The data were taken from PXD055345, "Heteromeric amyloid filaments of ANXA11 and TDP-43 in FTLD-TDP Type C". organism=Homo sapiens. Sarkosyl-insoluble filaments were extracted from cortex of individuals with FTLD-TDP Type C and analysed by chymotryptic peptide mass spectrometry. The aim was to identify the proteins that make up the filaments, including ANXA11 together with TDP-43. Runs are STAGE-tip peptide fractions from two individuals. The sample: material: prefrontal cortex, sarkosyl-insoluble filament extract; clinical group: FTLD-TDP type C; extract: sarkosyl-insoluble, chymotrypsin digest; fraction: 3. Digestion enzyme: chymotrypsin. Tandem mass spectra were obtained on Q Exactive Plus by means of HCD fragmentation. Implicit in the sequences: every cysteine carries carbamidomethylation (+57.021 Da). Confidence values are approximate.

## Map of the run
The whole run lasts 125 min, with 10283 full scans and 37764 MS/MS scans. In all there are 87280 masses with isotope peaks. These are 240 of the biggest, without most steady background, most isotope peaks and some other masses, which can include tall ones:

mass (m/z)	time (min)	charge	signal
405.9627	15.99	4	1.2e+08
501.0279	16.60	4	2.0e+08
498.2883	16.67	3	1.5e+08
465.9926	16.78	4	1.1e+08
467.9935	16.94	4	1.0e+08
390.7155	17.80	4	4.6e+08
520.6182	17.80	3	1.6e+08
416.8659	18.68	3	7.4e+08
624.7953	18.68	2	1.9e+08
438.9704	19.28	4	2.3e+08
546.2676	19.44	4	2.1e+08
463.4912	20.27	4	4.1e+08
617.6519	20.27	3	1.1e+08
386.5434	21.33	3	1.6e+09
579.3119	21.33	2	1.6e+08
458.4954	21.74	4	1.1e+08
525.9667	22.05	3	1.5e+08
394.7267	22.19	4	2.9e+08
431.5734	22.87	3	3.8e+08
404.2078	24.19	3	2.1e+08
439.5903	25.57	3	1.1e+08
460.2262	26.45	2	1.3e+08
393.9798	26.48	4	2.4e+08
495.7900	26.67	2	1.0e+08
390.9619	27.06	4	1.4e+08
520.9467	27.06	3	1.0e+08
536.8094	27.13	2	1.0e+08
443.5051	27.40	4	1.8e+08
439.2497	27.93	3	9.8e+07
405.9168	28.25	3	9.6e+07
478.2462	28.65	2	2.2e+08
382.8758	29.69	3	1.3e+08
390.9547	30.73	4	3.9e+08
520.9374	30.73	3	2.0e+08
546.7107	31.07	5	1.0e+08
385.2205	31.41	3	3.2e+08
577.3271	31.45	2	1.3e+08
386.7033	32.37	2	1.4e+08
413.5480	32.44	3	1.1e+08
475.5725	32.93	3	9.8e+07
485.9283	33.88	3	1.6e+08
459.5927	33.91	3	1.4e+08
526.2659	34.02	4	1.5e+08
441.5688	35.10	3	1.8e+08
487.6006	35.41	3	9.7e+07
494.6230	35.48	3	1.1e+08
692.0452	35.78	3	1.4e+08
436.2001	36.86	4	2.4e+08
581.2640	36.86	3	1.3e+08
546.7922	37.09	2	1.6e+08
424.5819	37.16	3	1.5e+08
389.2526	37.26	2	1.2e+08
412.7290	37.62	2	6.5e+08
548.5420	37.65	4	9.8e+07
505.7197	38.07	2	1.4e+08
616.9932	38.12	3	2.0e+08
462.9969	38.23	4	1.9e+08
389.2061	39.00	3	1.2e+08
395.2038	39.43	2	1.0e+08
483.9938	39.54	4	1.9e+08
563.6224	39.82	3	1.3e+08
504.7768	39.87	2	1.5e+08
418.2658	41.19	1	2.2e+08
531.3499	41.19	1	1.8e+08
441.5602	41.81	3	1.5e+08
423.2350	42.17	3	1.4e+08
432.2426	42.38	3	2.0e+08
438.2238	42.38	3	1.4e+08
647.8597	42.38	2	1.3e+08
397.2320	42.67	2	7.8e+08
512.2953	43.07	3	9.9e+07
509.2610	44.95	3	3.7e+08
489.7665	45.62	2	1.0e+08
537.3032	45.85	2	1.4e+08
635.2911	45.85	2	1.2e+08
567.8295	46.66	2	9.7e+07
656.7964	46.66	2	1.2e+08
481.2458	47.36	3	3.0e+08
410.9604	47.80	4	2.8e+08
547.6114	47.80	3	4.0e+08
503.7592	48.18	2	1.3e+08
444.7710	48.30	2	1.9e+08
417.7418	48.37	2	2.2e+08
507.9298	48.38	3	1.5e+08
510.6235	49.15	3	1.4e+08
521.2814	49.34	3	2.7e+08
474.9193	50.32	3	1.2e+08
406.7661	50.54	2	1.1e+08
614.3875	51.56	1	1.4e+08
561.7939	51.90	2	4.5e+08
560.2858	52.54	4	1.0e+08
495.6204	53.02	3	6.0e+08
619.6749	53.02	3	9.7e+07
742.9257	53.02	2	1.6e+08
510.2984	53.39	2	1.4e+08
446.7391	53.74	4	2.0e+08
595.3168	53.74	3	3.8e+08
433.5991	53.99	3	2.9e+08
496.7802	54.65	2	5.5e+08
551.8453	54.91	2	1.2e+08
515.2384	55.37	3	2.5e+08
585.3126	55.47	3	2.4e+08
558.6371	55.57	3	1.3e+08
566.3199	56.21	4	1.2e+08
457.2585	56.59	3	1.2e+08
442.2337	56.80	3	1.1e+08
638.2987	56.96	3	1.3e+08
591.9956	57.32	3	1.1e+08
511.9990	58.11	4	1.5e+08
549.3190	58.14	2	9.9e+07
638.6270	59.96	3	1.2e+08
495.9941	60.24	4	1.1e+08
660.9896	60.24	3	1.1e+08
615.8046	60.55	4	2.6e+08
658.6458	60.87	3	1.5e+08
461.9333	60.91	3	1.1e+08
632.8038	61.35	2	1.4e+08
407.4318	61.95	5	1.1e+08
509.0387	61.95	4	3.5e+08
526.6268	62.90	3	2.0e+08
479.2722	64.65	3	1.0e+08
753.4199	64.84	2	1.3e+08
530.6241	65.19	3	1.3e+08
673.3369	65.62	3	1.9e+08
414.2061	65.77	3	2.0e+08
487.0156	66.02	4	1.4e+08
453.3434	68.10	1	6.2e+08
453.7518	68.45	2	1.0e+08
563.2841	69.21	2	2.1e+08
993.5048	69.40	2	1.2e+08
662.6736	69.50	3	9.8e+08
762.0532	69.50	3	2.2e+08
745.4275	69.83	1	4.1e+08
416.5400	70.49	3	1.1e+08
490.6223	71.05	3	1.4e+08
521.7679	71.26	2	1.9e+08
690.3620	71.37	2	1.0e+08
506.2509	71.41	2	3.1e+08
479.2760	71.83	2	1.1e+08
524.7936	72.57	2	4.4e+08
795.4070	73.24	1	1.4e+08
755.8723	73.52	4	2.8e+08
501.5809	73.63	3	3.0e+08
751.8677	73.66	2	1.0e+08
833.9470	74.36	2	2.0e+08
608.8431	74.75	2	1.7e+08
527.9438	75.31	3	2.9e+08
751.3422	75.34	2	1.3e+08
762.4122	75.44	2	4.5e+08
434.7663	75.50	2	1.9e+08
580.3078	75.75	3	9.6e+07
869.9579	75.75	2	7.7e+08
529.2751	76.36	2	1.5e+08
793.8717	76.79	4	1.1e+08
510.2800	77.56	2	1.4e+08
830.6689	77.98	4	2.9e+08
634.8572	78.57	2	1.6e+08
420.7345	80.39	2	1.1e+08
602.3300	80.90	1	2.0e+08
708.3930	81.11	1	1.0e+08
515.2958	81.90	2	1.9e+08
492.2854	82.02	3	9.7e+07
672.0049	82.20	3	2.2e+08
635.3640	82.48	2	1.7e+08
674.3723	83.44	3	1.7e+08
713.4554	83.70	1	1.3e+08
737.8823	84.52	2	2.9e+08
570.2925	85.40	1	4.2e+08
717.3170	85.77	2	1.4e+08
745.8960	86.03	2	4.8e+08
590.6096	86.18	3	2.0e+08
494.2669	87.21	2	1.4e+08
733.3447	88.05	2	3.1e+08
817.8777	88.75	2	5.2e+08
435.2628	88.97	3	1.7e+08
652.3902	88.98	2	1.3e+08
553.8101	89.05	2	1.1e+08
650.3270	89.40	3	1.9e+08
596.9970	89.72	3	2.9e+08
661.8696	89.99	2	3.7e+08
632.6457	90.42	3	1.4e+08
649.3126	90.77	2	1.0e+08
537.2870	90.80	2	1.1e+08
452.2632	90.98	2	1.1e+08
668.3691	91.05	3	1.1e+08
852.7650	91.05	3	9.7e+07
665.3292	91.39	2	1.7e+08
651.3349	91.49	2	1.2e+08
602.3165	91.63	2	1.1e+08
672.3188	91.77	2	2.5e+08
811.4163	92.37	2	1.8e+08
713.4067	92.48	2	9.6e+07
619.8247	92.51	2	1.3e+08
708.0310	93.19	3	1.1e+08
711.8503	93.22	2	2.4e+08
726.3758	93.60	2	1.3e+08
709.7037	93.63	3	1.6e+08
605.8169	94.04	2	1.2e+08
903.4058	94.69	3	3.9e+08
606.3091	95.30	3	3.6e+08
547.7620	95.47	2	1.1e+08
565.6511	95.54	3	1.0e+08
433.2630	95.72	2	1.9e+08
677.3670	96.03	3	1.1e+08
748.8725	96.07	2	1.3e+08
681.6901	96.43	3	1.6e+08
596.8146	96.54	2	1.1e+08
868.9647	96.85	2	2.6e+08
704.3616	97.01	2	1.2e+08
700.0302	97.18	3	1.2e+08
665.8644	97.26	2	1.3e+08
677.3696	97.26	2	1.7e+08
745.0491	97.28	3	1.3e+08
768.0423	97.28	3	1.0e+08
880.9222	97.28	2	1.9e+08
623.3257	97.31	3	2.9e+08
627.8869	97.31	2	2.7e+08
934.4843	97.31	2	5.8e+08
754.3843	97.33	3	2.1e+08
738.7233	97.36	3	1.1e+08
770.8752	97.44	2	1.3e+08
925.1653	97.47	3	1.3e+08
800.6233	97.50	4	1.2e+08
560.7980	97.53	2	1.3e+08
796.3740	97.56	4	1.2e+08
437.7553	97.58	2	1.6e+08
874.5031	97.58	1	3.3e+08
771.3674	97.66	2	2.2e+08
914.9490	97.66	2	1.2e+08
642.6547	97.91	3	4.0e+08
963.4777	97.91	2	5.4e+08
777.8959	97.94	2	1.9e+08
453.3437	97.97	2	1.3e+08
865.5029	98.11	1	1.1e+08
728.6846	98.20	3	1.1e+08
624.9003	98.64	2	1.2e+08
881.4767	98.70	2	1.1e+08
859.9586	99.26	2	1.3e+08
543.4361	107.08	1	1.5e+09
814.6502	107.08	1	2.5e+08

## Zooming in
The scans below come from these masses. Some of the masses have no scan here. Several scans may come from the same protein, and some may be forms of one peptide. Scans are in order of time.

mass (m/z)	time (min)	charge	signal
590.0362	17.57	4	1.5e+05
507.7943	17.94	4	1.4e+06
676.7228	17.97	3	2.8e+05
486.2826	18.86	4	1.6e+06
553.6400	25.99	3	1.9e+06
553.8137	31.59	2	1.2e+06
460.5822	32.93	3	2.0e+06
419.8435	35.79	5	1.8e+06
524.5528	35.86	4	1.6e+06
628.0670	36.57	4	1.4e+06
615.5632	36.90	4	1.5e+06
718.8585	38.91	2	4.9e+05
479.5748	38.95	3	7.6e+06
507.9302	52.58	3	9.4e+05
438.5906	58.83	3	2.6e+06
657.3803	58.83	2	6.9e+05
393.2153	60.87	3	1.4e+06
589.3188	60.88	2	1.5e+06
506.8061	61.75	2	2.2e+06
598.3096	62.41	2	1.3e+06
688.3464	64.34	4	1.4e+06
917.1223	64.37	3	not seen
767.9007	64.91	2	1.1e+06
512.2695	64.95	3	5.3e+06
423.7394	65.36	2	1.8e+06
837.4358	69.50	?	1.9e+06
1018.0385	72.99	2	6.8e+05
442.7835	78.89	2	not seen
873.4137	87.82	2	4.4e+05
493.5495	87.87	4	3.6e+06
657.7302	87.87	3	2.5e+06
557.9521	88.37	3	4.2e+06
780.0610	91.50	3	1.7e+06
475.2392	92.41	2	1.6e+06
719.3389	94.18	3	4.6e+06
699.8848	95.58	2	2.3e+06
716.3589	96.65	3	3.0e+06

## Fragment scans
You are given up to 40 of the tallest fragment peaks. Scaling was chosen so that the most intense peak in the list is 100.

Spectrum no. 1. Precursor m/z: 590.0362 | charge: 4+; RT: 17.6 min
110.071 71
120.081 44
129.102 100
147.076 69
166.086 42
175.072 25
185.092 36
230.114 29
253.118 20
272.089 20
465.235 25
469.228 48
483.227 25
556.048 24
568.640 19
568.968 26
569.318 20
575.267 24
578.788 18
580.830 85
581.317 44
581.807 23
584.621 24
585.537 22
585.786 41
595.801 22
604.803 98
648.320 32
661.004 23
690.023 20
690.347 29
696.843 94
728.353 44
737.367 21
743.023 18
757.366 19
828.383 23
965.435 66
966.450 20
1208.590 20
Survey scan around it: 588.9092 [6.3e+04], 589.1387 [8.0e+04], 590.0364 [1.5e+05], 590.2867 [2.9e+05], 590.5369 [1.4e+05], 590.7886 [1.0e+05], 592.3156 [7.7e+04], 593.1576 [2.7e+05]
What it could be:
1. SSDSPRPTHPSPQSSNRKSASF [highly likely, 90%]
From: Calmodulin-regulated spectrin-associated protein 2 (CAMSAP2, Q08AD1)
Annotated peaks: 166.09 -> y1; 253.12 -> y2; 1208.59 -> y11; 604.80 -> y11^2+; 648.32 -> y12^2+; 696.84 -> y13^2+; 661.00 -> y18^3+; 728.35 -> y20^3+; 757.37 -> y21^3+; 175.07 -> b2; 828.38 -> b8; 965.44 -> b9; 483.23 -> b9^2+; 575.27 -> b11^2+; 595.80 -> y11-18^2+; 272.09 -> b3-18; 147.08 -> a2; 585.54 -> p-18^4+; 585.79 -> p-17^4+; 185.09 -> int SP; 110.07 -> imm H; 120.08 -> imm F

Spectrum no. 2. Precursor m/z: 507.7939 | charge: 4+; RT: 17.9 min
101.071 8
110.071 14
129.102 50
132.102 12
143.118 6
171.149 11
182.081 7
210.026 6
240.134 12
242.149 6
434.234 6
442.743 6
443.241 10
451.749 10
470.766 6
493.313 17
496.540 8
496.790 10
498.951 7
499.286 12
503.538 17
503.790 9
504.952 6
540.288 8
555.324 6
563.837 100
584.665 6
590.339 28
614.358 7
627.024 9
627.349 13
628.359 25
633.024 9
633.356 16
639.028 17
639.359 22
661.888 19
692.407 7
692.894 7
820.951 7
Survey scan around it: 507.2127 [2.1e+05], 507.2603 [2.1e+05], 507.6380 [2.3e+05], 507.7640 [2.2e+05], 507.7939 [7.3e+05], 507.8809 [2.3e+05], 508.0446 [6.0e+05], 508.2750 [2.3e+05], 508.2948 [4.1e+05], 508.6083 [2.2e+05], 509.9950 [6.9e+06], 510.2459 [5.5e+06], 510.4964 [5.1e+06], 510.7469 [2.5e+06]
What it could be:
1. AVKRIRSTVDEKEQKQL [highly likely, 90%]
From: Dual specificity mitogen-activated protein kinase kinase 4 (MAP2K4, P45985)
Annotated peaks: 132.10 -> y1; 451.75 -> y7^2+; 563.84 -> b10^2+; 628.36 -> b11^2+; 692.41 -> b12^2+; 504.95 -> b13^3+; 820.95 -> b14^2+; 590.34 -> b15^3+; 633.02 -> b16^3+; 242.15 -> y2-18; 499.29 -> y4-17; 627.35 -> y5-18; 442.74 -> y7-18^2+; 443.24 -> y7-17^2+; 555.32 -> b10-17^2+; 143.12 -> a2; 503.54 -> p-17^4+; 101.07 -> imm Q; 503.79 -> p-17^4+ iso1; 633.36 -> b16^3+ iso1

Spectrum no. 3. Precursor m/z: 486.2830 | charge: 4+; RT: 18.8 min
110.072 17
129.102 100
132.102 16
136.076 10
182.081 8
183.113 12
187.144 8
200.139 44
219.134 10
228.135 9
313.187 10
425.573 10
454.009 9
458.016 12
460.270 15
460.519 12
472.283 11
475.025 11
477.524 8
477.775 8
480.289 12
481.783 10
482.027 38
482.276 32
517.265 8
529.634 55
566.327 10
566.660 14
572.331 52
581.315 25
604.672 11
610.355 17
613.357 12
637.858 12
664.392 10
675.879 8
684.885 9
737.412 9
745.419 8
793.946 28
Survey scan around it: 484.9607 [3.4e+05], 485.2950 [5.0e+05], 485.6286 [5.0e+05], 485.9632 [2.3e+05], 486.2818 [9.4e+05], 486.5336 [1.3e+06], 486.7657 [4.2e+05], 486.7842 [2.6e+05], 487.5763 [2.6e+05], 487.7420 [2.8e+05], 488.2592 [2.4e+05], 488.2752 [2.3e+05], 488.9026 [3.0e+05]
What it could be:
1. NLKPSKIKQRADSKESL [almost certain, 99%]
From: Microtubule-associated protein 1A (MAP1A, P78559)
Annotated peaks: 132.10 -> y1; 219.13 -> y2; 517.27 -> y9^2+; 581.32 -> y10^2+; 637.86 -> y11^2+; 425.57 -> y11^3+; 745.42 -> y13^2+; 793.95 -> y14^2+; 529.63 -> y14^3+; 572.33 -> y15^3+; 228.14 -> b2; 200.14 -> a2; 481.78 -> p-18^4+; 482.03 -> p-17^4+; 313.19 -> int KPS; 482.28 -> p-17^4+ iso1

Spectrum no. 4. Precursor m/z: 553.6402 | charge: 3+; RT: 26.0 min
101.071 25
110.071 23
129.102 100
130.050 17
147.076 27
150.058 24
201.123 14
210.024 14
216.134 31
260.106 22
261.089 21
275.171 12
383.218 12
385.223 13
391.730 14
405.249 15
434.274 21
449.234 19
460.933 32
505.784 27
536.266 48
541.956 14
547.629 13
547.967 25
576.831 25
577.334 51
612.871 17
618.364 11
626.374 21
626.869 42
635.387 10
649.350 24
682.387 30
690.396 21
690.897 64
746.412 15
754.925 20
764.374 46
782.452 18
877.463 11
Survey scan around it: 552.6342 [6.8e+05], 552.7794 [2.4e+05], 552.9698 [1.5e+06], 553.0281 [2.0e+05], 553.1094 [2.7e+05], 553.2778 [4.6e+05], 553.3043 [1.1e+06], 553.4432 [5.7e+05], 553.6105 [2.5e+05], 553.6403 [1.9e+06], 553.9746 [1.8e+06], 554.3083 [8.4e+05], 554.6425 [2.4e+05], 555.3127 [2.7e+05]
What it could be:
1. KTKAQGPAIDLSSSKQ [highly likely, 90%]
From: Formin-like protein 2 (FMNL2, Q96PY5)
Annotated peaks: 147.08 -> y1; 275.17 -> y2; 449.23 -> y4; 536.27 -> y5; 649.35 -> y6; 764.37 -> y7; 877.46 -> y8; 782.45 -> b8; 391.73 -> b8^2+; 505.78 -> b10^2+; 130.05 -> y1-17; 383.22 -> b8-17^2+; 547.97 -> p-17^3+; 101.07 -> imm Q

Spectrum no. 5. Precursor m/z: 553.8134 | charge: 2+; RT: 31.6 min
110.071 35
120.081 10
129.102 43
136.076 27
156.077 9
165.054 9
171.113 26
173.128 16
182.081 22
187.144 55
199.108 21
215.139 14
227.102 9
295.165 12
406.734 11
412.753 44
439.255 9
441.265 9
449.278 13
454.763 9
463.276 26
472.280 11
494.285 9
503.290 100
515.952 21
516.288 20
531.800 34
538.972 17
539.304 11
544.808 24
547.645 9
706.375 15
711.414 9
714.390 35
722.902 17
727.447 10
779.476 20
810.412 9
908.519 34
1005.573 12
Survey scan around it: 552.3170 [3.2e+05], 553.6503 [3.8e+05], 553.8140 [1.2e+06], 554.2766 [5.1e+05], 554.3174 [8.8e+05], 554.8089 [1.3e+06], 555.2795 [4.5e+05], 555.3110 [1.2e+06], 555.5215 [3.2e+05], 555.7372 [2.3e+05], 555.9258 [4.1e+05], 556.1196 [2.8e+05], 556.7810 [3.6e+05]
What it could be:
1. TPEVRKTLY [almost certain, 99%]
From: Microtubule-associated protein 1A (MAP1A, P78559)
Annotated peaks: 182.08 -> y1; 295.17 -> y2; 779.48 -> y6; 908.52 -> y7; 454.76 -> y7^2+; 1005.57 -> y8; 503.29 -> y8^2+; 199.11 -> b2; 711.41 -> b6; 406.73 -> b7^2+; 463.28 -> b8^2+; 494.29 -> y8-18^2+; 171.11 -> a2; 544.81 -> p-18^2+; 187.14 -> int TL-28; 215.14 -> int TL; 227.10 -> int PE; 136.08 -> imm Y

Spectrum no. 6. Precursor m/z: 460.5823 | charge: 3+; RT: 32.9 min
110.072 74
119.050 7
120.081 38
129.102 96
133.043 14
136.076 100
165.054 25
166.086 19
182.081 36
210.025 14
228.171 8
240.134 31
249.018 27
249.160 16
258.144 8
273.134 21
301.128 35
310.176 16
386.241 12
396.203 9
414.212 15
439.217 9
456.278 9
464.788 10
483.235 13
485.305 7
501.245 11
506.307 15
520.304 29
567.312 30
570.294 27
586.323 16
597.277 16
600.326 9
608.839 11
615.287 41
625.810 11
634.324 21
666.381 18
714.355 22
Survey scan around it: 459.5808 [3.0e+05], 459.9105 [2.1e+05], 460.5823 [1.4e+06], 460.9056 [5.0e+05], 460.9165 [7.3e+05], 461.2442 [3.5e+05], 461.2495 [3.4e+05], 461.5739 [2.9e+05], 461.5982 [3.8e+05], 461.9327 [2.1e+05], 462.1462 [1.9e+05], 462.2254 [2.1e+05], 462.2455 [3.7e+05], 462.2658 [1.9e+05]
What it could be:
1. HYISNVVKEKY [almost certain, 99%]
From: Formin-like protein 2 (FMNL2, Q96PY5)
Annotated peaks: 182.08 -> y1; 310.18 -> y2; 439.22 -> y3; 567.31 -> y4; 666.38 -> y5; 301.13 -> b2; 414.21 -> b3; 501.25 -> b4; 615.29 -> b5; 714.36 -> b6; 396.20 -> b3-18; 483.24 -> b4-18; 597.28 -> b5-18; 273.13 -> a2; 228.17 -> int VK; 240.13 -> int KE-18; 258.14 -> int KE; 386.24 -> int KEK; 456.28 -> int VVKE; 485.31 -> int VKEK; 110.07 -> imm H; 136.08 -> imm Y

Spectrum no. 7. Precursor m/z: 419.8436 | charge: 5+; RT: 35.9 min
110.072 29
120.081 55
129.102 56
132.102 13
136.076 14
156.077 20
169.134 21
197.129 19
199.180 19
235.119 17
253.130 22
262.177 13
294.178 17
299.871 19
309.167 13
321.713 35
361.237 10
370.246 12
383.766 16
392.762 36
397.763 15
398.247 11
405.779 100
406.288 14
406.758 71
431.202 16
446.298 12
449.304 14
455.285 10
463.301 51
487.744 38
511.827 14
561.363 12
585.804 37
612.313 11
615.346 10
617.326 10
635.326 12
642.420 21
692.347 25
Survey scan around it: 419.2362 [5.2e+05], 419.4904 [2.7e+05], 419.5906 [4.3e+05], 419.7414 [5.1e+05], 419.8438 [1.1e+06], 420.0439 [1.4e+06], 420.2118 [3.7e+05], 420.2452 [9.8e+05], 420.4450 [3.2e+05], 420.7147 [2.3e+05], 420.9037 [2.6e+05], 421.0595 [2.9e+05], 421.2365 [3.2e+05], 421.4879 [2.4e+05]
What it could be:
1. AKKRTNIIPVIEDARHPH [almost certain, 99%]
From: rRNA 2'-O-methyltransferase fibrillarin (FBL, P22087)
Annotated peaks: 156.08 -> y1; 253.13 -> y2; 617.33 -> y5; 309.17 -> y5^2+; 431.20 -> y7^2+; 487.74 -> y8^2+; 585.80 -> y10^2+; 406.76 -> b7^2+; 463.30 -> b8^2+; 511.83 -> b9^2+; 561.36 -> b10^2+; 455.29 -> b12^3+; 235.12 -> y2-18; 398.25 -> b7-17^2+; 110.07 -> imm H

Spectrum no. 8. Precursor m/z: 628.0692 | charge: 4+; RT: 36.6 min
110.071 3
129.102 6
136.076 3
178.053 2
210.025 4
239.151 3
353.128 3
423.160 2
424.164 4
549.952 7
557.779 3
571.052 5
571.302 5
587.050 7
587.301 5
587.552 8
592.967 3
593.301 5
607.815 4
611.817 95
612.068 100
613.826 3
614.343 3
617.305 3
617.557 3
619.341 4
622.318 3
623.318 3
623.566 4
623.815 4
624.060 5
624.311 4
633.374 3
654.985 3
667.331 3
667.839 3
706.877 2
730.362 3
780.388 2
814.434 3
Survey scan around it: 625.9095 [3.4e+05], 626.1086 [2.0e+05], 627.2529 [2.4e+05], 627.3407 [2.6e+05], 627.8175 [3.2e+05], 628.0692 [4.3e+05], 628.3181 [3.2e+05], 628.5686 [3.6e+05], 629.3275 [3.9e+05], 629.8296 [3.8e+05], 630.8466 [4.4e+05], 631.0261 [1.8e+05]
What it could be:
1. VRVTM(+15.99)EEASRGTPCERPVRVY picked at isotope +1 [about even, 60%]
2. other [about even, 40%]
From: Choline-phosphate cytidylyltransferase A (PCYT1A, P49585), if the peptide is right
Annotated peaks: 633.37 -> y5; 549.95 -> y14^3+; 592.97 -> y15^3+; 667.33 -> b12^2+; 780.39 -> y13-17^2+; 239.15 -> b2-17; 611.82 -> p-64^4+; 623.32 -> p-18^4+; 623.57 -> p-17^4+; 136.08 -> imm Y; 593.30 -> y15^3+ iso1; 612.07 -> p-64^4+ iso1; 623.82 -> p-17^4+ iso1; 624.06 -> p-17^4+ iso2; 624.31 -> p-17^4+ iso3; 667.84 -> b12^2+ iso1

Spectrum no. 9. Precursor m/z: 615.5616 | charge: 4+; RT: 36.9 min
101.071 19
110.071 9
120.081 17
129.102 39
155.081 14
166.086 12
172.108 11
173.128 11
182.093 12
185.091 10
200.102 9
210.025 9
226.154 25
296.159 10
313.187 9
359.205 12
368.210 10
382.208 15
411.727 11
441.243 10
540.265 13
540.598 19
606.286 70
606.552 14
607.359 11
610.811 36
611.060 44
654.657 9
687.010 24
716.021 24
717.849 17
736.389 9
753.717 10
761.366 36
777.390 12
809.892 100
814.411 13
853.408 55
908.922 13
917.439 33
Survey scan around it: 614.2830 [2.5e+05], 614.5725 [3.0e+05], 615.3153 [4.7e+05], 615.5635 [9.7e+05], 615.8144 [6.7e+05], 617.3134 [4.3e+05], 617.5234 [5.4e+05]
What it could be:
1. QAISPKQSPSSSPTRERSPSPSF picked at isotope +1 [almost certain, 98%]
From: Choline-phosphate cytidylyltransferase A (PCYT1A, P49585)
Annotated peaks: 166.09 -> y1; 777.39 -> y7; 717.85 -> y13^2+; 761.37 -> y14^2+; 809.89 -> y15^2+; 540.27 -> y15^3+; 853.41 -> y16^2+; 917.44 -> y17^2+; 654.66 -> y18^3+; 687.01 -> y19^3+; 716.02 -> y20^3+; 753.72 -> y21^3+; 200.10 -> b2; 313.19 -> b3; 908.92 -> y17-17^2+; 182.09 -> b2-18; 296.16 -> b3-17; 382.21 -> b4-18; 607.36 -> b6-18; 368.21 -> b7-18^2+; 411.73 -> b8-18^2+; 101.07 -> a1; 172.11 -> a2; 610.81 -> p-18^4+; 611.06 -> p-17^4+; 185.09 -> int SP; 226.15 -> int PK; 441.24 -> int SPKQ; 120.08 -> imm F; 540.60 -> y15^3+ iso1

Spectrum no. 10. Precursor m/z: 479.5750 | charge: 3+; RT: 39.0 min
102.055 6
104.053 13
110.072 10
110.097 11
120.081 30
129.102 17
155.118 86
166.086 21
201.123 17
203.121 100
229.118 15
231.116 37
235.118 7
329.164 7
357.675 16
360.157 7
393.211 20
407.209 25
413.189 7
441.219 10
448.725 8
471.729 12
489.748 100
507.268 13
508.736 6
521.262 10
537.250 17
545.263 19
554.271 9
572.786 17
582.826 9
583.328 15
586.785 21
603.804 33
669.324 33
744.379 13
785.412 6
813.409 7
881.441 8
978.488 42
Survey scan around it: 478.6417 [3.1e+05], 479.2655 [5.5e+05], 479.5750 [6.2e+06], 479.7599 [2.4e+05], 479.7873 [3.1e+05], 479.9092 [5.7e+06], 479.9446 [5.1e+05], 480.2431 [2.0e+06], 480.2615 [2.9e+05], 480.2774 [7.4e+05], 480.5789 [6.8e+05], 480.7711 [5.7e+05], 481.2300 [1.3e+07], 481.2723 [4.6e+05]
What it could be:
1. VMVEPHRHEGVF [almost certain, 99%]
From: rRNA 2'-O-methyltransferase fibrillarin (FBL, P22087)
Annotated peaks: 166.09 -> y1; 744.38 -> y6; 881.44 -> y7; 441.22 -> y7^2+; 978.49 -> y8; 489.75 -> y8^2+; 554.27 -> y9^2+; 603.80 -> y10^2+; 669.32 -> y11^2+; 231.12 -> b2; 586.79 -> b10^2+; 545.26 -> y9-18^2+; 203.12 -> a2; 201.12 -> int VE-28; 229.12 -> int VE; 235.12 -> int PH; 360.16 -> int MVE; 102.06 -> imm E; 104.05 -> imm M; 110.07 -> imm H; 120.08 -> imm F

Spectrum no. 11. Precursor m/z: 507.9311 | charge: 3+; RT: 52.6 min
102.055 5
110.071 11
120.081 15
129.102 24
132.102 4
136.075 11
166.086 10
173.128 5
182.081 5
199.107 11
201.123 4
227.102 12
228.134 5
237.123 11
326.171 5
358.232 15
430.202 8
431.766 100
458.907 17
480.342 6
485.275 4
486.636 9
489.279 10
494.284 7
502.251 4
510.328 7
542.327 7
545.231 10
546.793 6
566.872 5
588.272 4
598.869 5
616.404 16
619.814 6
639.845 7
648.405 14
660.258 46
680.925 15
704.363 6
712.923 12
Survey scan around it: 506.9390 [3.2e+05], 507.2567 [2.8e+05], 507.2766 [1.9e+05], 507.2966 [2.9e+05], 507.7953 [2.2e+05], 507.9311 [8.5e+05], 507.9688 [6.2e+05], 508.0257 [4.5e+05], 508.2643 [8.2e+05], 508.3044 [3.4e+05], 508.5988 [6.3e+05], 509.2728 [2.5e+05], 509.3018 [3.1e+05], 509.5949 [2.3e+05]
What it could be:
1. RASDDDLRRVATF [highly likely, 90%]
From: Myotubularin (MTM1, Q13496)
Annotated peaks: 166.09 -> y1; 431.77 -> y7^2+; 489.28 -> y8^2+; 546.79 -> y9^2+; 430.20 -> b4; 545.23 -> b5; 660.26 -> b6; 619.81 -> b11-17^2+; 502.25 -> p-17^3+; 120.08 -> imm F

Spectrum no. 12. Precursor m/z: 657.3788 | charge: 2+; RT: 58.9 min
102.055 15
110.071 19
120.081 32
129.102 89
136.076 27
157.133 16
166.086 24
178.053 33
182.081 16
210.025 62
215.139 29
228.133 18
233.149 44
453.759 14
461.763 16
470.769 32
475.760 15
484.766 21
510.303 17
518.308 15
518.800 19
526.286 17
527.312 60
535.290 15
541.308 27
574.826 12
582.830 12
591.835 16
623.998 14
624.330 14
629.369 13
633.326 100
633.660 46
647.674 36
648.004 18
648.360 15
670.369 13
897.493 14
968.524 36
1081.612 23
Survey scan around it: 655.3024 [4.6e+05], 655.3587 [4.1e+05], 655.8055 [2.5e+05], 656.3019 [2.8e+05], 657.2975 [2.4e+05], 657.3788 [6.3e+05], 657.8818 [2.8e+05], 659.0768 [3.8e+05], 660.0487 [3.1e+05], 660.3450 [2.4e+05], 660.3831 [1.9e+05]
What it could be:
1. EANRAKNLAITL [highly likely, 90%]
From: Formin-like protein 2 (FMNL2, Q96PY5) (or a close relative)
Annotated peaks: 233.15 -> y2; 670.37 -> b6; 897.49 -> b8; 968.52 -> b9; 484.77 -> b9^2+; 1081.61 -> b10; 541.31 -> b10^2+; 591.84 -> b11^2+; 215.14 -> y2-18; 475.76 -> b9-18^2+; 582.83 -> b11-18^2+; 102.06 -> a1

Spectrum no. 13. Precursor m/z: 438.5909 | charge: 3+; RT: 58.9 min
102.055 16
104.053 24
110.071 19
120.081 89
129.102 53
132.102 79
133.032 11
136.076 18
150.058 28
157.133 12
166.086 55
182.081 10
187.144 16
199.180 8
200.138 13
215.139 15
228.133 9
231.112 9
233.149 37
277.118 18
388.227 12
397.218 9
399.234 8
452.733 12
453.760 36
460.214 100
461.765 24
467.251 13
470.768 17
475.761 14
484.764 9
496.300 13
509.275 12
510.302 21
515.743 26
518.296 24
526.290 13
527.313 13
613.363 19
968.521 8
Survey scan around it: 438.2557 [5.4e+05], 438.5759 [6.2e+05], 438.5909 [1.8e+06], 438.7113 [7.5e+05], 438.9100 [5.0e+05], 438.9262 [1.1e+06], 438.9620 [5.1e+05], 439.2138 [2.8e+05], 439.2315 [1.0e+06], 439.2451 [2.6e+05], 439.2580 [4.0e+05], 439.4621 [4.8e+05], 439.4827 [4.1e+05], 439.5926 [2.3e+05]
Same neutral mass as scan 12, at another charge and at about the same time. The peaks in common include that scan's b9, b9^2+ and y2.
What it could be:
1. EANRAKNLAITL [highly likely, 90%]
From: Formin-like protein 2 (FMNL2, Q96PY5) (or a close relative)
Annotated peaks: 132.10 -> y1; 233.15 -> y2; 968.52 -> b9; 484.76 -> b9^2+; 215.14 -> y2-18; 475.76 -> b9-18^2+; 102.06 -> a1

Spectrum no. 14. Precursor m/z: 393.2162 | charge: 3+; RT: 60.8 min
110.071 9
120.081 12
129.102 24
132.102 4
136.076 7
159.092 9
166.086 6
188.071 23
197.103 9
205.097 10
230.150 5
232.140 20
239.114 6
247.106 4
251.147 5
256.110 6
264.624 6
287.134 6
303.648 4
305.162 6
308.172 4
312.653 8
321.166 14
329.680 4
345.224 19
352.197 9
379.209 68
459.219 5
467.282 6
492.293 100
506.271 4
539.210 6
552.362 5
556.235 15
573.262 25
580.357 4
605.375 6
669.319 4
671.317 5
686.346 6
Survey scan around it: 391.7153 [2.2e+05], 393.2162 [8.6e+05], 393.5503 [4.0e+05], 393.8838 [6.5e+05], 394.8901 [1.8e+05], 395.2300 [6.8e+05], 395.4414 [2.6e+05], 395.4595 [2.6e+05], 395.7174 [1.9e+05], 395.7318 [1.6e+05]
What it could be:
1. TKDNNLLGRF [almost certain, 99%]
From: Heat shock 70 kDa protein 1A (HSPA1A, P0DMV8) (or a close relative)
Annotated peaks: 166.09 -> y1; 379.21 -> y3; 492.29 -> y4; 605.38 -> y5; 230.15 -> b2; 459.22 -> b4; 573.26 -> b5; 287.13 -> b5^2+; 686.35 -> b6; 305.16 -> y2-17; 556.24 -> b5-17; 669.32 -> b6-17; 120.08 -> imm F

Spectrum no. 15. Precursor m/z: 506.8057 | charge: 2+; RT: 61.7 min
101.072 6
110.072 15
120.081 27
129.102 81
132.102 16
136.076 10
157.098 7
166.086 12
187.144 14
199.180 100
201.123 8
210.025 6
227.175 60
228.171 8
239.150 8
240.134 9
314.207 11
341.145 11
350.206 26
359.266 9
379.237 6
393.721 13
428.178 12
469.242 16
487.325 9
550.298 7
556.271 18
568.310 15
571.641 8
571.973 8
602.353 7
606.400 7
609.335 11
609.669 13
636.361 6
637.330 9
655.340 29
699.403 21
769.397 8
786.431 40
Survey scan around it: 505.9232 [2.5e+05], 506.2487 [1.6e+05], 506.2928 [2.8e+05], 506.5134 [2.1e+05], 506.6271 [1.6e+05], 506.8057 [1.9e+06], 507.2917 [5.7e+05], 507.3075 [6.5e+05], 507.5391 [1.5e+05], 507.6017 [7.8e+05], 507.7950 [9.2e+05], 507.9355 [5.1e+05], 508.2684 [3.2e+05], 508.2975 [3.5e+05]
What it could be:
1. LLSPDQKVL [almost certain, 99%]
From: Hepatic and glial cell adhesion molecule (HEPACAM, Q14CZ8)
Annotated peaks: 132.10 -> y1; 359.27 -> y3; 487.33 -> y4; 602.35 -> y5; 699.40 -> y6; 350.21 -> y6^2+; 786.43 -> y7; 393.72 -> y7^2+; 227.18 -> b2; 314.21 -> b3; 199.18 -> a2; 201.12 -> int LS; 228.17 -> int KV; 341.15 -> int PDQ; 428.18 -> int SPDQ; 469.24 -> int PDQK; 568.31 -> int PDQKV; 101.07 -> imm Q

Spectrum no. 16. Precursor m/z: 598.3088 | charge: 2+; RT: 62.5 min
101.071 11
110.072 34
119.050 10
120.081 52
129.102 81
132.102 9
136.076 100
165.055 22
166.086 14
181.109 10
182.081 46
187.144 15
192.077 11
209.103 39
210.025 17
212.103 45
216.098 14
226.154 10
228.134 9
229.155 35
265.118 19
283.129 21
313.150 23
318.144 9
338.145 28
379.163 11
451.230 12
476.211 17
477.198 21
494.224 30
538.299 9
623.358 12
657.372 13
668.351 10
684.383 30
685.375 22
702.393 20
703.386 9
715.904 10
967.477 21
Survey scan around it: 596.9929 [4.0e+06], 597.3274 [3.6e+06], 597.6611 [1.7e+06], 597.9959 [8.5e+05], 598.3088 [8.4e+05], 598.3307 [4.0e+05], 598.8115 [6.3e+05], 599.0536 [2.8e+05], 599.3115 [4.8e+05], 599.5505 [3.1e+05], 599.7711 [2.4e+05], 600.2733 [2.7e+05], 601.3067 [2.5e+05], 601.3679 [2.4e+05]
What it could be:
1. QAKNLFPNTY [highly likely, 90%]
From: Choline-phosphate cytidylyltransferase A (PCYT1A, P49585)
Annotated peaks: 182.08 -> y1; 283.13 -> y2; 494.22 -> y4; 702.39 -> b6; 265.12 -> y2-18; 379.16 -> y3-18; 476.21 -> y4-18; 477.20 -> y4-17; 538.30 -> b5-17; 684.38 -> b6-18; 685.38 -> b6-17; 101.07 -> a1; 212.10 -> int PN; 216.10 -> int NT; 228.13 -> int NL; 313.15 -> int PNT; 120.08 -> imm F; 136.08 -> imm Y

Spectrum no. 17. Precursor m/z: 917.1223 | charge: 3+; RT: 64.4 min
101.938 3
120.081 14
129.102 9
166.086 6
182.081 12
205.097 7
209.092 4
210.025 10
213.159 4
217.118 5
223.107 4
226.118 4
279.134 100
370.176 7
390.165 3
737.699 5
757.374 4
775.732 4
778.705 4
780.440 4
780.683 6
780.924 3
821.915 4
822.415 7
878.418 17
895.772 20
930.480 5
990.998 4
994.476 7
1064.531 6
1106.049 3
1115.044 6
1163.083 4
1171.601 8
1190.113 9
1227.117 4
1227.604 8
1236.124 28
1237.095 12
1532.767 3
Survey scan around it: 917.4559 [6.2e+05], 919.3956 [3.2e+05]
What it could be:
1. ASEVKKMQQENMKPQEQLTLEPY [highly likely, 90%]
From: rRNA 2'-O-methyltransferase fibrillarin (FBL, P22087)
Annotated peaks: 182.08 -> y1; 279.13 -> y2; 1532.77 -> b13; 1064.53 -> b18^2+; 1115.04 -> b19^2+; 1171.60 -> b20^2+; 1236.12 -> b21^2+; 390.17 -> y3-18; 1106.05 -> b19-18^2+; 1163.08 -> b20-17^2+; 1227.12 -> b21-18^2+; 1227.60 -> b21-17^2+; 226.12 -> int PQ

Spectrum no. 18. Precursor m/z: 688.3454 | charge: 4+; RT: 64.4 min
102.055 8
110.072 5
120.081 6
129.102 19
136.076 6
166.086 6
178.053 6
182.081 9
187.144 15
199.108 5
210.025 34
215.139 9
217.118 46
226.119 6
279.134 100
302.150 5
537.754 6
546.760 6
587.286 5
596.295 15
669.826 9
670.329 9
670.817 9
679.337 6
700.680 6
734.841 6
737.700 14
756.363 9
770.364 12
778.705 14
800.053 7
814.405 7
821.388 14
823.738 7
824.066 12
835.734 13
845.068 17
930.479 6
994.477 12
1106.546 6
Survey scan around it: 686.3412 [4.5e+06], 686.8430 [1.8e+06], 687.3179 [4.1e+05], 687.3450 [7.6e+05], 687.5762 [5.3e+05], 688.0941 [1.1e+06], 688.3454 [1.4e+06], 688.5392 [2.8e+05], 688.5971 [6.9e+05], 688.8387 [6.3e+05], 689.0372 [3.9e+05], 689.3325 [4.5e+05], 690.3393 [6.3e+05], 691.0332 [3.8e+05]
What it could be:
1. ASEVKKMQQENMKPQEQLTLEPY picked at isotope +1 [about even, 60%]
2. other [about even, 40%]
From: rRNA 2'-O-methyltransferase fibrillarin (FBL, P22087), if the peptide is right
Annotated peaks: 182.08 -> y1; 279.13 -> y2; 1106.55 -> b19-17^2+; 102.06 -> imm E; 136.08 -> imm Y

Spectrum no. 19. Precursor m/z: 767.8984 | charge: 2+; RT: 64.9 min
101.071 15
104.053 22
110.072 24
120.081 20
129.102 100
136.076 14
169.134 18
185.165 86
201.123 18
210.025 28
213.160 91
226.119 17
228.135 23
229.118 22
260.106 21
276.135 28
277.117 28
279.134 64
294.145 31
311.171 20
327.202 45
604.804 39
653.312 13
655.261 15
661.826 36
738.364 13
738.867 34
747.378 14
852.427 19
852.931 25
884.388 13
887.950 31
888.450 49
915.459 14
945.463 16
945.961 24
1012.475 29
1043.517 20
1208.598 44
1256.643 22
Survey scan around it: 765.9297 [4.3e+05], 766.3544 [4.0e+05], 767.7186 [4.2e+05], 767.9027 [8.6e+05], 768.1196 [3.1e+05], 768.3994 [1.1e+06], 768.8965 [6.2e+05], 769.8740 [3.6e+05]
What it could be:
1. VLNPVKDSKEMQF [highly likely, 90%]
From: Microtubule-associated protein 1A (MAP1A, P78559)
Annotated peaks: 294.15 -> y2; 884.39 -> y7; 1012.48 -> y8; 1208.60 -> y10; 604.80 -> y10^2+; 661.83 -> y11^2+; 213.16 -> b2; 327.20 -> b3; 276.14 -> y2-18; 277.12 -> y2-17; 653.31 -> y11-17^2+; 185.17 -> a2; 228.14 -> int LN; 260.11 -> int MQ; 311.17 -> int NPV; 101.07 -> imm Q; 104.05 -> imm M; 120.08 -> imm F

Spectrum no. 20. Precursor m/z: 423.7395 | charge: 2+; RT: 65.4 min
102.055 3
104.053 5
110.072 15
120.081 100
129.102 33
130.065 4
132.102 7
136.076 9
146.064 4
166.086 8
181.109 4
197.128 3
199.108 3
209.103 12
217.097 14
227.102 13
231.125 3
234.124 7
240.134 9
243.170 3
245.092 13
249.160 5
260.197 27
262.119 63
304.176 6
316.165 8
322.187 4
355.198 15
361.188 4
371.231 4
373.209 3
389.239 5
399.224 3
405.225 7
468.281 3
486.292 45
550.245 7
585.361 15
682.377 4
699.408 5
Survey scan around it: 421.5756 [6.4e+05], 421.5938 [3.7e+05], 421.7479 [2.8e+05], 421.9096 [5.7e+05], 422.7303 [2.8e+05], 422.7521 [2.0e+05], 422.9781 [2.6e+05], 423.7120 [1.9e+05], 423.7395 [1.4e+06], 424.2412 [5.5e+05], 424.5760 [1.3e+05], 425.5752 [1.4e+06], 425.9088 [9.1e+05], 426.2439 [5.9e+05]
What it could be:
1. FNVPEKL [almost certain, 99%]
From: Microtubule-associated protein 1A (MAP1A, P78559)
Annotated peaks: 132.10 -> y1; 260.20 -> y2; 389.24 -> y3; 486.29 -> y4; 585.36 -> y5; 699.41 -> y6; 262.12 -> b2; 361.19 -> b3; 243.17 -> y2-17; 371.23 -> y3-18; 468.28 -> y4-18; 682.38 -> y6-17; 245.09 -> b2-17; 234.12 -> a2; 197.13 -> int VP; 199.11 -> int PE-28; 227.10 -> int PE; 355.20 -> int PEK; 102.06 -> imm E; 120.08 -> imm F

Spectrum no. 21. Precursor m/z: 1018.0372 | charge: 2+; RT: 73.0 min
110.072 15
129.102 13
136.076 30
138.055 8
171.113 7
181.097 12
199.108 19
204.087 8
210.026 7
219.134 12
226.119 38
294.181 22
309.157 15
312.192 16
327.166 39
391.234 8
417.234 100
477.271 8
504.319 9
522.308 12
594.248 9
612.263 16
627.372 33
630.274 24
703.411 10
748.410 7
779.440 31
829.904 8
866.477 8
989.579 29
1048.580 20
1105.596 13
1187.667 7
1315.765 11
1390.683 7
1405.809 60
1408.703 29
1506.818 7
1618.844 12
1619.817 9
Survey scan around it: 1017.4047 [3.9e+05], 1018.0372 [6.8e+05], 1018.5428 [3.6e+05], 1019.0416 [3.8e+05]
What it could be:
1. SSEPQTPPAQKGTVPLPTIS [highly likely, 90%]
From: Microtubule-associated protein 1A (MAP1A, P78559)
Annotated peaks: 219.13 -> y2; 417.23 -> y4; 627.37 -> y6; 1405.81 -> y14; 703.41 -> y14^2+; 630.27 -> b6; 1408.70 -> b14; 1618.84 -> b16; 612.26 -> b6-18; 171.11 -> int TP-28; 181.10 -> int TP-18; 199.11 -> int TP; 226.12 -> int PQ; 294.18 -> int LPT-18; 309.16 -> int PQT-18; 312.19 -> int LPT; 327.17 -> int PQT

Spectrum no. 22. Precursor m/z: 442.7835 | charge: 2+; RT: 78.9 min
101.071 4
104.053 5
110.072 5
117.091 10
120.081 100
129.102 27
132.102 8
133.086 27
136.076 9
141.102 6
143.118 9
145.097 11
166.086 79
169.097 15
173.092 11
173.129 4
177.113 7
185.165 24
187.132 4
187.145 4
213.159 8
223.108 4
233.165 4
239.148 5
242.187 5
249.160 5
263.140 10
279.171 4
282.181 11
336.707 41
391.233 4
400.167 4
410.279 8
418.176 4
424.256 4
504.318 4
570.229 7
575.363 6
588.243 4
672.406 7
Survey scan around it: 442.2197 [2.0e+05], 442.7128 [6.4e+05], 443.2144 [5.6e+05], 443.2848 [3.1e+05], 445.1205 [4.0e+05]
What it could be:
1. IVPAIKPF [almost certain, 98%]
From: Calmodulin-regulated spectrin-associated protein 2 (CAMSAP2, Q08AD1)
Annotated peaks: 166.09 -> y1; 263.14 -> y2; 391.23 -> y3; 504.32 -> y4; 575.36 -> y5; 672.41 -> y6; 336.71 -> y6^2+; 213.16 -> b2; 185.17 -> a2; 141.10 -> int PA-28; 169.10 -> int PA; 242.19 -> int IK; 282.18 -> int PAI; 410.28 -> int PAIK; 120.08 -> imm F

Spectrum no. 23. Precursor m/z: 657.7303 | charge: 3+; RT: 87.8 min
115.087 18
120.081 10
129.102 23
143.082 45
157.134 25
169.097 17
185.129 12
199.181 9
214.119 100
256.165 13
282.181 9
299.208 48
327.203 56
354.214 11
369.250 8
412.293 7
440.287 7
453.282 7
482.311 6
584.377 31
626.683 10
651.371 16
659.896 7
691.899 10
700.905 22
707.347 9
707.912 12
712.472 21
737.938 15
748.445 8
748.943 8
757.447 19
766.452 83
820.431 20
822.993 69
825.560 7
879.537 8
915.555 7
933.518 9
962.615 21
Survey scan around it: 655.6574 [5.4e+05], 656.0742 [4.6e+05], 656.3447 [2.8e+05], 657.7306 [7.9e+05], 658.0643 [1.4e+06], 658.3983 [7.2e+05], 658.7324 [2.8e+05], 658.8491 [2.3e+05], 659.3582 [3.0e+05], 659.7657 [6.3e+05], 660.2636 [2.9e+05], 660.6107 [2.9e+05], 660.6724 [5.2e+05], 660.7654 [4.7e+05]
What it could be:
1. AAAILGGVDQIHIKPGAKVL [almost certain, 99%]
From: rRNA 2'-O-methyltransferase fibrillarin (FBL, P22087)
Annotated peaks: 584.38 -> y6; 712.47 -> y7; 825.56 -> y8; 962.62 -> y9; 659.90 -> y12^2+; 737.94 -> y14^2+; 766.45 -> y15^2+; 822.99 -> y16^2+; 879.54 -> y17^2+; 143.08 -> b2; 214.12 -> b3; 327.20 -> b4; 440.29 -> b5; 412.29 -> y4-18; 757.45 -> y15-18^2+; 115.09 -> a2; 299.21 -> a4; 157.13 -> int AI-28; 185.13 -> int AI; 256.17 -> int AAI; 354.21 -> int KPGA; 369.25 -> int AAIL; 453.28 -> int PGAKV

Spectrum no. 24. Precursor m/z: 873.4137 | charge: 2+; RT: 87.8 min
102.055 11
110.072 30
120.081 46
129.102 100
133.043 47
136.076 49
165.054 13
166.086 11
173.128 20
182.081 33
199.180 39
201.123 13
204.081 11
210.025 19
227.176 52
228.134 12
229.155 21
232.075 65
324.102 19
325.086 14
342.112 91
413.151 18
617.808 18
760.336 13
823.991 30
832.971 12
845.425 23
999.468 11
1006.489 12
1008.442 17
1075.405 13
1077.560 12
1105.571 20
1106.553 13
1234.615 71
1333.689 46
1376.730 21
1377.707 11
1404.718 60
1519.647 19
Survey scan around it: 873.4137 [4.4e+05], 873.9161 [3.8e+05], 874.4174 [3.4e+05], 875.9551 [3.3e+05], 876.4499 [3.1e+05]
What it could be:
1. ILMYEERAVEVACY [almost certain, 99%]
From: Dual specificity mitogen-activated protein kinase kinase 4 (MAP2K4, P45985)
Annotated peaks: 182.08 -> y1; 342.11 -> y2; 413.15 -> y3; 1519.65 -> y12; 760.34 -> y12^2+; 227.18 -> b2; 1006.49 -> b8; 1105.57 -> b9; 1234.62 -> b10; 617.81 -> b10^2+; 1333.69 -> b11; 1404.72 -> b12; 324.10 -> y2-18; 199.18 -> a2; 1376.73 -> a12; 204.08 -> int AC-28; 232.08 -> int AC; 102.06 -> imm E; 133.04 -> imm C(cam); 136.08 -> imm Y

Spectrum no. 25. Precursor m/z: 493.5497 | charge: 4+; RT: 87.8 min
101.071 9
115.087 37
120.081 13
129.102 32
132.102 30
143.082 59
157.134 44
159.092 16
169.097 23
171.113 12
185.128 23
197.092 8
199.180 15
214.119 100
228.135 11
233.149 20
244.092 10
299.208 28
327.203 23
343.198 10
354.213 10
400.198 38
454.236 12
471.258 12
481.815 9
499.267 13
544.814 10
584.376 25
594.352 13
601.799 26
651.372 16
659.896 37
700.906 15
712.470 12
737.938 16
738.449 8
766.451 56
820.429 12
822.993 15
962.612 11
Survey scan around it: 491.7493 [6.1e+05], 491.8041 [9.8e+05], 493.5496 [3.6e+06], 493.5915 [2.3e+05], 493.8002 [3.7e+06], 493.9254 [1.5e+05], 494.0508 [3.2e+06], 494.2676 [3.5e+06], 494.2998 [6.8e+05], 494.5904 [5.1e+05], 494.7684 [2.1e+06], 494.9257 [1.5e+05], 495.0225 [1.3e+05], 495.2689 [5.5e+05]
The same neutral mass as scan 23, at another charge and at about the same time. Shared peaks include that scan's b4, y6, y7, y9, y12^2+, y14^2+, y15^2+ and y16^2+.
What it could be:
1. AAAILGGVDQIHIKPGAKVL [almost certain, 99%]
From: rRNA 2'-O-methyltransferase fibrillarin (FBL, P22087)
Annotated peaks: 132.10 -> y1; 584.38 -> y6; 712.47 -> y7; 962.61 -> y9; 481.82 -> y9^2+; 659.90 -> y12^2+; 737.94 -> y14^2+; 766.45 -> y15^2+; 822.99 -> y16^2+; 143.08 -> b2; 214.12 -> b3; 327.20 -> b4; 115.09 -> a2; 299.21 -> a4; 157.13 -> int AI-28; 171.11 -> int LG; 185.13 -> int AI; 228.14 -> int LGG; 244.09 -> int DQ; 354.21 -> int KPGA; 101.07 -> imm Q

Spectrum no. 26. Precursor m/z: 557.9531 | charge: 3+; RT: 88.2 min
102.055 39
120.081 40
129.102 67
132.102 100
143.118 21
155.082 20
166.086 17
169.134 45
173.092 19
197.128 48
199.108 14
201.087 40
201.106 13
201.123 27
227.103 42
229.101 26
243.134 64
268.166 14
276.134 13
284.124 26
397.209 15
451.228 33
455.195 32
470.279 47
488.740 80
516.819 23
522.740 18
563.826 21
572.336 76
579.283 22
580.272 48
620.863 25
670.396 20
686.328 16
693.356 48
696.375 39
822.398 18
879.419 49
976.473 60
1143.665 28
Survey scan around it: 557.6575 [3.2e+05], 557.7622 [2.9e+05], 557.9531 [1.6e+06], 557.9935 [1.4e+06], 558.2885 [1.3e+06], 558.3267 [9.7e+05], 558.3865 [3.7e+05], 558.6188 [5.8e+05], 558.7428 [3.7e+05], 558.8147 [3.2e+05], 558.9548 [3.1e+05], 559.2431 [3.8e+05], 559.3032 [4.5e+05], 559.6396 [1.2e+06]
What it could be:
1. KLPMPEPGELEERF [almost certain, 99%]
From: Formin-like protein 2 (FMNL2, Q96PY5)
Annotated peaks: 166.09 -> y1; 451.23 -> y3; 580.27 -> y4; 693.36 -> y5; 822.40 -> y6; 879.42 -> y7; 976.47 -> y8; 488.74 -> y8^2+; 470.28 -> b4; 696.38 -> b6; 284.12 -> int EPG; 397.21 -> int PGEL; 455.20 -> int PMPE; 102.06 -> imm E; 120.08 -> imm F

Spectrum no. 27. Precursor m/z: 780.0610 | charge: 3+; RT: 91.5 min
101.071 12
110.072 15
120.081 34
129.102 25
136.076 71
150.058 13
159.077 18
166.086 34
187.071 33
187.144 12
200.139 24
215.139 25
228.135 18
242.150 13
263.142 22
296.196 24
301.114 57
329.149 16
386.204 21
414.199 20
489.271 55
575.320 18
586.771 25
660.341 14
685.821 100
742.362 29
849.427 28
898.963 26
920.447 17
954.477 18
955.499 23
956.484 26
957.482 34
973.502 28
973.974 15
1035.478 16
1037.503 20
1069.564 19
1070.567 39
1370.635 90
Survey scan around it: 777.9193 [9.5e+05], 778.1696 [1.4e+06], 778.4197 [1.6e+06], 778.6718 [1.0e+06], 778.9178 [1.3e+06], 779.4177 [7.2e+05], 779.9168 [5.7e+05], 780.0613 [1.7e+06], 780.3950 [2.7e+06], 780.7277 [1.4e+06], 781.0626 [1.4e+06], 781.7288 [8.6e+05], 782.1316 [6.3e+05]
What it could be:
1. GENLQVTLIPTHDTEVTREW [almost certain, 99%]
From: Microtubule-associated protein 1A (MAP1A, P78559)
Annotated peaks: 920.45 -> y7; 1035.48 -> y8; 586.77 -> y9^2+; 1370.64 -> y11; 685.82 -> y11^2+; 849.43 -> y14^2+; 898.96 -> y15^2+; 187.07 -> b2; 301.11 -> b3; 414.20 -> b4; 954.48 -> y16-17^2+; 159.08 -> a2; 386.20 -> a4; 187.14 -> int TL-28; 200.14 -> int NL-28; 215.14 -> int TL; 228.14 -> int NL; 242.15 -> int LQ; 101.07 -> imm Q; 110.07 -> imm H

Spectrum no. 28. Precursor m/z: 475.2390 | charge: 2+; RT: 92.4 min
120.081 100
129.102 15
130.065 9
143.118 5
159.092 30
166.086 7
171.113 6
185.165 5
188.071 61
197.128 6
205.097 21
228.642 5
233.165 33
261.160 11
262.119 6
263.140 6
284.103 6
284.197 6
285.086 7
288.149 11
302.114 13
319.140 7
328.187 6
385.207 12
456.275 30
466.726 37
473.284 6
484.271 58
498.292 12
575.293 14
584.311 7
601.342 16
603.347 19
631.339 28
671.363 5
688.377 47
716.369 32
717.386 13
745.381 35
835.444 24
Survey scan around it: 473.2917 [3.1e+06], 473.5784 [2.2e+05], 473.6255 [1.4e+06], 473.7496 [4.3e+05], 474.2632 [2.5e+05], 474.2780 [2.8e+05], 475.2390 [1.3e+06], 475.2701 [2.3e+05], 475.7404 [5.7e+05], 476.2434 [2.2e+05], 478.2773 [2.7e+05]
What it could be:
1. RMPVFNW [almost certain, 99%]
From: Formin-like protein 2 (FMNL2, Q96PY5)
Annotated peaks: 205.10 -> y1; 319.14 -> y2; 288.15 -> b2; 484.27 -> b4; 631.34 -> b5; 745.38 -> b6; 302.11 -> y2-17; 456.28 -> a4; 603.35 -> a5; 717.39 -> a6; 466.73 -> p-17^2+; 197.13 -> int PV; 262.12 -> int FN; 120.08 -> imm F; 159.09 -> imm W

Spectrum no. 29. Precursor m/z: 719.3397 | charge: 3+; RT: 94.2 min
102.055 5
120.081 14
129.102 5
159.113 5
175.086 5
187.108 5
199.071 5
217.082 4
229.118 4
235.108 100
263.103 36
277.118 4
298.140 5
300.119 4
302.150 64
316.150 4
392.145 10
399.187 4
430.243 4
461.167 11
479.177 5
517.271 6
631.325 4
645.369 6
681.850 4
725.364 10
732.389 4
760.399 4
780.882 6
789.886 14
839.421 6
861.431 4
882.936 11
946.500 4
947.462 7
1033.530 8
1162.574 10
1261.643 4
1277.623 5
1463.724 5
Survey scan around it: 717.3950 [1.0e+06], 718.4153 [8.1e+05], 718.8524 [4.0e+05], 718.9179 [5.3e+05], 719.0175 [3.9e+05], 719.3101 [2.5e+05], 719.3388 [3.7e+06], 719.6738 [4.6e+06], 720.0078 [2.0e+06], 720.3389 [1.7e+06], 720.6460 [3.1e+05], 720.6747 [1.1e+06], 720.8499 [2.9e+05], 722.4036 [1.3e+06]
What it could be:
1. DFESVESTVESSVDKSKPW [almost certain, 99%]
From: Formin-like protein 2 (FMNL2, Q96PY5)
Annotated peaks: 302.15 -> y2; 430.24 -> y3; 517.27 -> y4; 645.37 -> y5; 760.40 -> y6; 946.50 -> y8; 1033.53 -> y9; 1162.57 -> y10; 1261.64 -> y11; 631.33 -> y11^2+; 681.85 -> y12^2+; 725.36 -> y13^2+; 789.89 -> y14^2+; 839.42 -> y15^2+; 882.94 -> y16^2+; 947.46 -> y17^2+; 263.10 -> b2; 392.15 -> b3; 479.18 -> b4; 780.88 -> y14-18^2+; 461.17 -> b4-18; 235.11 -> a2; 159.11 -> int SV-28; 187.11 -> int SV; 199.07 -> int ES-18; 217.08 -> int ES; 229.12 -> int VE; 277.12 -> int FE; 298.14 -> int ESV-18; 316.15 -> int ESV; 102.06 -> imm E; 120.08 -> imm F

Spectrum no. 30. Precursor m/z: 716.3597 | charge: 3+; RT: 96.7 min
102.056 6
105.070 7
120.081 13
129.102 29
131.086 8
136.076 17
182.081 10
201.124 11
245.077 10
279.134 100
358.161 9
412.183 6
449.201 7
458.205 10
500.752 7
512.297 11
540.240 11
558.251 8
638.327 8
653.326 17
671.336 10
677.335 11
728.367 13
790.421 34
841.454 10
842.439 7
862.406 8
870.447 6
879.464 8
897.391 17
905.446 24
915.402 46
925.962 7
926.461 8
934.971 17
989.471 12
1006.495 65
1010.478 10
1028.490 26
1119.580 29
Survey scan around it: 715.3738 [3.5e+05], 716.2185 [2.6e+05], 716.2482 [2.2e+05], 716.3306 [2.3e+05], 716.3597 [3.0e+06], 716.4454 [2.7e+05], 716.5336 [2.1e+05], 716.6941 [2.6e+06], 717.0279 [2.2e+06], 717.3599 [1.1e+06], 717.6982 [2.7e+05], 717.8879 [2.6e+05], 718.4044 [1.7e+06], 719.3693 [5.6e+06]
What it could be:
1. EGKDGAIEDIITDLRNQPY [almost certain, 99%]
From: a variant or close relative of Formin-like protein 2 (FMNL2, Q96PY5)
Annotated peaks: 182.08 -> y1; 279.13 -> y2; 677.34 -> y5; 790.42 -> y6; 905.45 -> y7; 1006.50 -> y8; 1119.58 -> y9; 558.25 -> b6; 671.34 -> b7; 915.40 -> b9; 458.21 -> b9^2+; 1028.49 -> b10; 934.97 -> b17^2+; 989.47 -> y8-17; 412.18 -> b4-18; 540.24 -> b6-18; 653.33 -> b7-18; 897.39 -> b9-18; 449.20 -> b9-18^2+; 1010.48 -> b10-18; 925.96 -> b17-18^2+; 926.46 -> b17-17^2+; 102.06 -> a1; 245.08 -> int ED; 358.16 -> int IED; 512.30 -> int LRNQ; 136.08 -> imm Y

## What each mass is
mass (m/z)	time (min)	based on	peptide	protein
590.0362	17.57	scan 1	SSDSPRPTHPSPQSSNRKSASF	CAMSAP2
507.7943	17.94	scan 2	AVKRIRSTVDEKEQKQL	MAP2K4
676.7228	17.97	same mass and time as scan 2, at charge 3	AVKRIRSTVDEKEQKQL	MAP2K4
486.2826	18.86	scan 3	NLKPSKIKQRADSKESL	MAP1A
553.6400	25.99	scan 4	KTKAQGPAIDLSSSKQ	FMNL2
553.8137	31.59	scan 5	TPEVRKTLY	MAP1A
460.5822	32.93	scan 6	HYISNVVKEKY	FMNL2
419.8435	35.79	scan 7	AKKRTNIIPVIEDARHPH	FBL
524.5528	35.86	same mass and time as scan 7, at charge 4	AKKRTNIIPVIEDARHPH	FBL
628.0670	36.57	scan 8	VRVTM(+15.99)EEASRGTPCERPVRVY picked at isotope +1 (uncertain)	PCYT1A, if the peptide is right
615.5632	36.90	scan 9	QAISPKQSPSSSPTRERSPSPSF picked at isotope +1	PCYT1A
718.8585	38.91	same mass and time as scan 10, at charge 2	VMVEPHRHEGVF	FBL
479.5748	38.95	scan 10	VMVEPHRHEGVF	FBL
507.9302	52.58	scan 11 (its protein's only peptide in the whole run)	RASDDDLRRVATF	MTM1 (rests on one peptide)
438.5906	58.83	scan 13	EANRAKNLAITL	FMNL2 (or a close relative)
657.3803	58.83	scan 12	EANRAKNLAITL	FMNL2 (or a close relative)
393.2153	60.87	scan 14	TKDNNLLGRF	HSPA1A (or a close relative)
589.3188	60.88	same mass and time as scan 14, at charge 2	TKDNNLLGRF	HSPA1A (or a close relative)
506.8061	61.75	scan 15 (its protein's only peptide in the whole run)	LLSPDQKVL	HEPACAM (rests on one peptide)
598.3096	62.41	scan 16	QAKNLFPNTY	PCYT1A
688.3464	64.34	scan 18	ASEVKKMQQENMKPQEQLTLEPY picked at isotope +1 (uncertain)	FBL, if the peptide is right
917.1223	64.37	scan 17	ASEVKKMQQENMKPQEQLTLEPY	FBL
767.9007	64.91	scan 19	VLNPVKDSKEMQF	MAP1A
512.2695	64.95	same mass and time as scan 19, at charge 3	VLNPVKDSKEMQF	MAP1A
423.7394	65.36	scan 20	FNVPEKL	MAP1A
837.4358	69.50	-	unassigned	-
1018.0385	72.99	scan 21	SSEPQTPPAQKGTVPLPTIS	MAP1A
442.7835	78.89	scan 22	IVPAIKPF	CAMSAP2
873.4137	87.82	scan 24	ILMYEERAVEVACY	MAP2K4
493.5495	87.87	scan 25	AAAILGGVDQIHIKPGAKVL	FBL
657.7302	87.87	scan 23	AAAILGGVDQIHIKPGAKVL	FBL
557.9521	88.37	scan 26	KLPMPEPGELEERF	FMNL2
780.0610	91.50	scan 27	GENLQVTLIPTHDTEVTREW	MAP1A
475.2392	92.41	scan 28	RMPVFNW	FMNL2
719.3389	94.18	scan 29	DFESVESTVESSVDKSKPW	FMNL2
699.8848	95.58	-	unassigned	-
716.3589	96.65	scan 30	EGKDGAIEDIITDLRNQPY	a variant or close relative of FMNL2

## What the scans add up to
- Scans 1 and 22: 2 peptides of Calmodulin-regulated spectrin-associated protein 2 (CAMSAP2, Q08AD1). These scans cover residues 15-22 and 960-981 of its 1489 residues.
- Scans 2 and 24: 2 peptides of Dual specificity mitogen-activated protein kinase kinase 4 (MAP2K4, P45985). These scans cover residues 129-145 and 367-380 of its 399 residues.
- Scans 3, 5, 19, 20, 21 and 27: 6 peptides of Microtubule-associated protein 1A (MAP1A, P78559). These scans cover residues 137-143, 202-214, 307-323, 468-476, 499-518 and 2748-2767 of its 2803 residues.
- Scans 4, 6, 12, 13, 26, 28, 29 and 30: 7 peptides of Formin-like protein 2 (FMNL2, Q96PY5) or of its close relatives.
- Scans 7, 10, 17, 23 and 25: 4 peptides of rRNA 2'-O-methyltransferase fibrillarin (FBL, P22087). These scans cover residues 86-97, 145-164, 204-221 and 280-302 of its 321 residues. Scan 18 may belong here too.
- Scans 9 and 16: 2 peptides of Choline-phosphate cytidylyltransferase A (PCYT1A, P49585). These scans cover residues 98-107 and 312-334 of its 367 residues. Scan 8 may belong here too.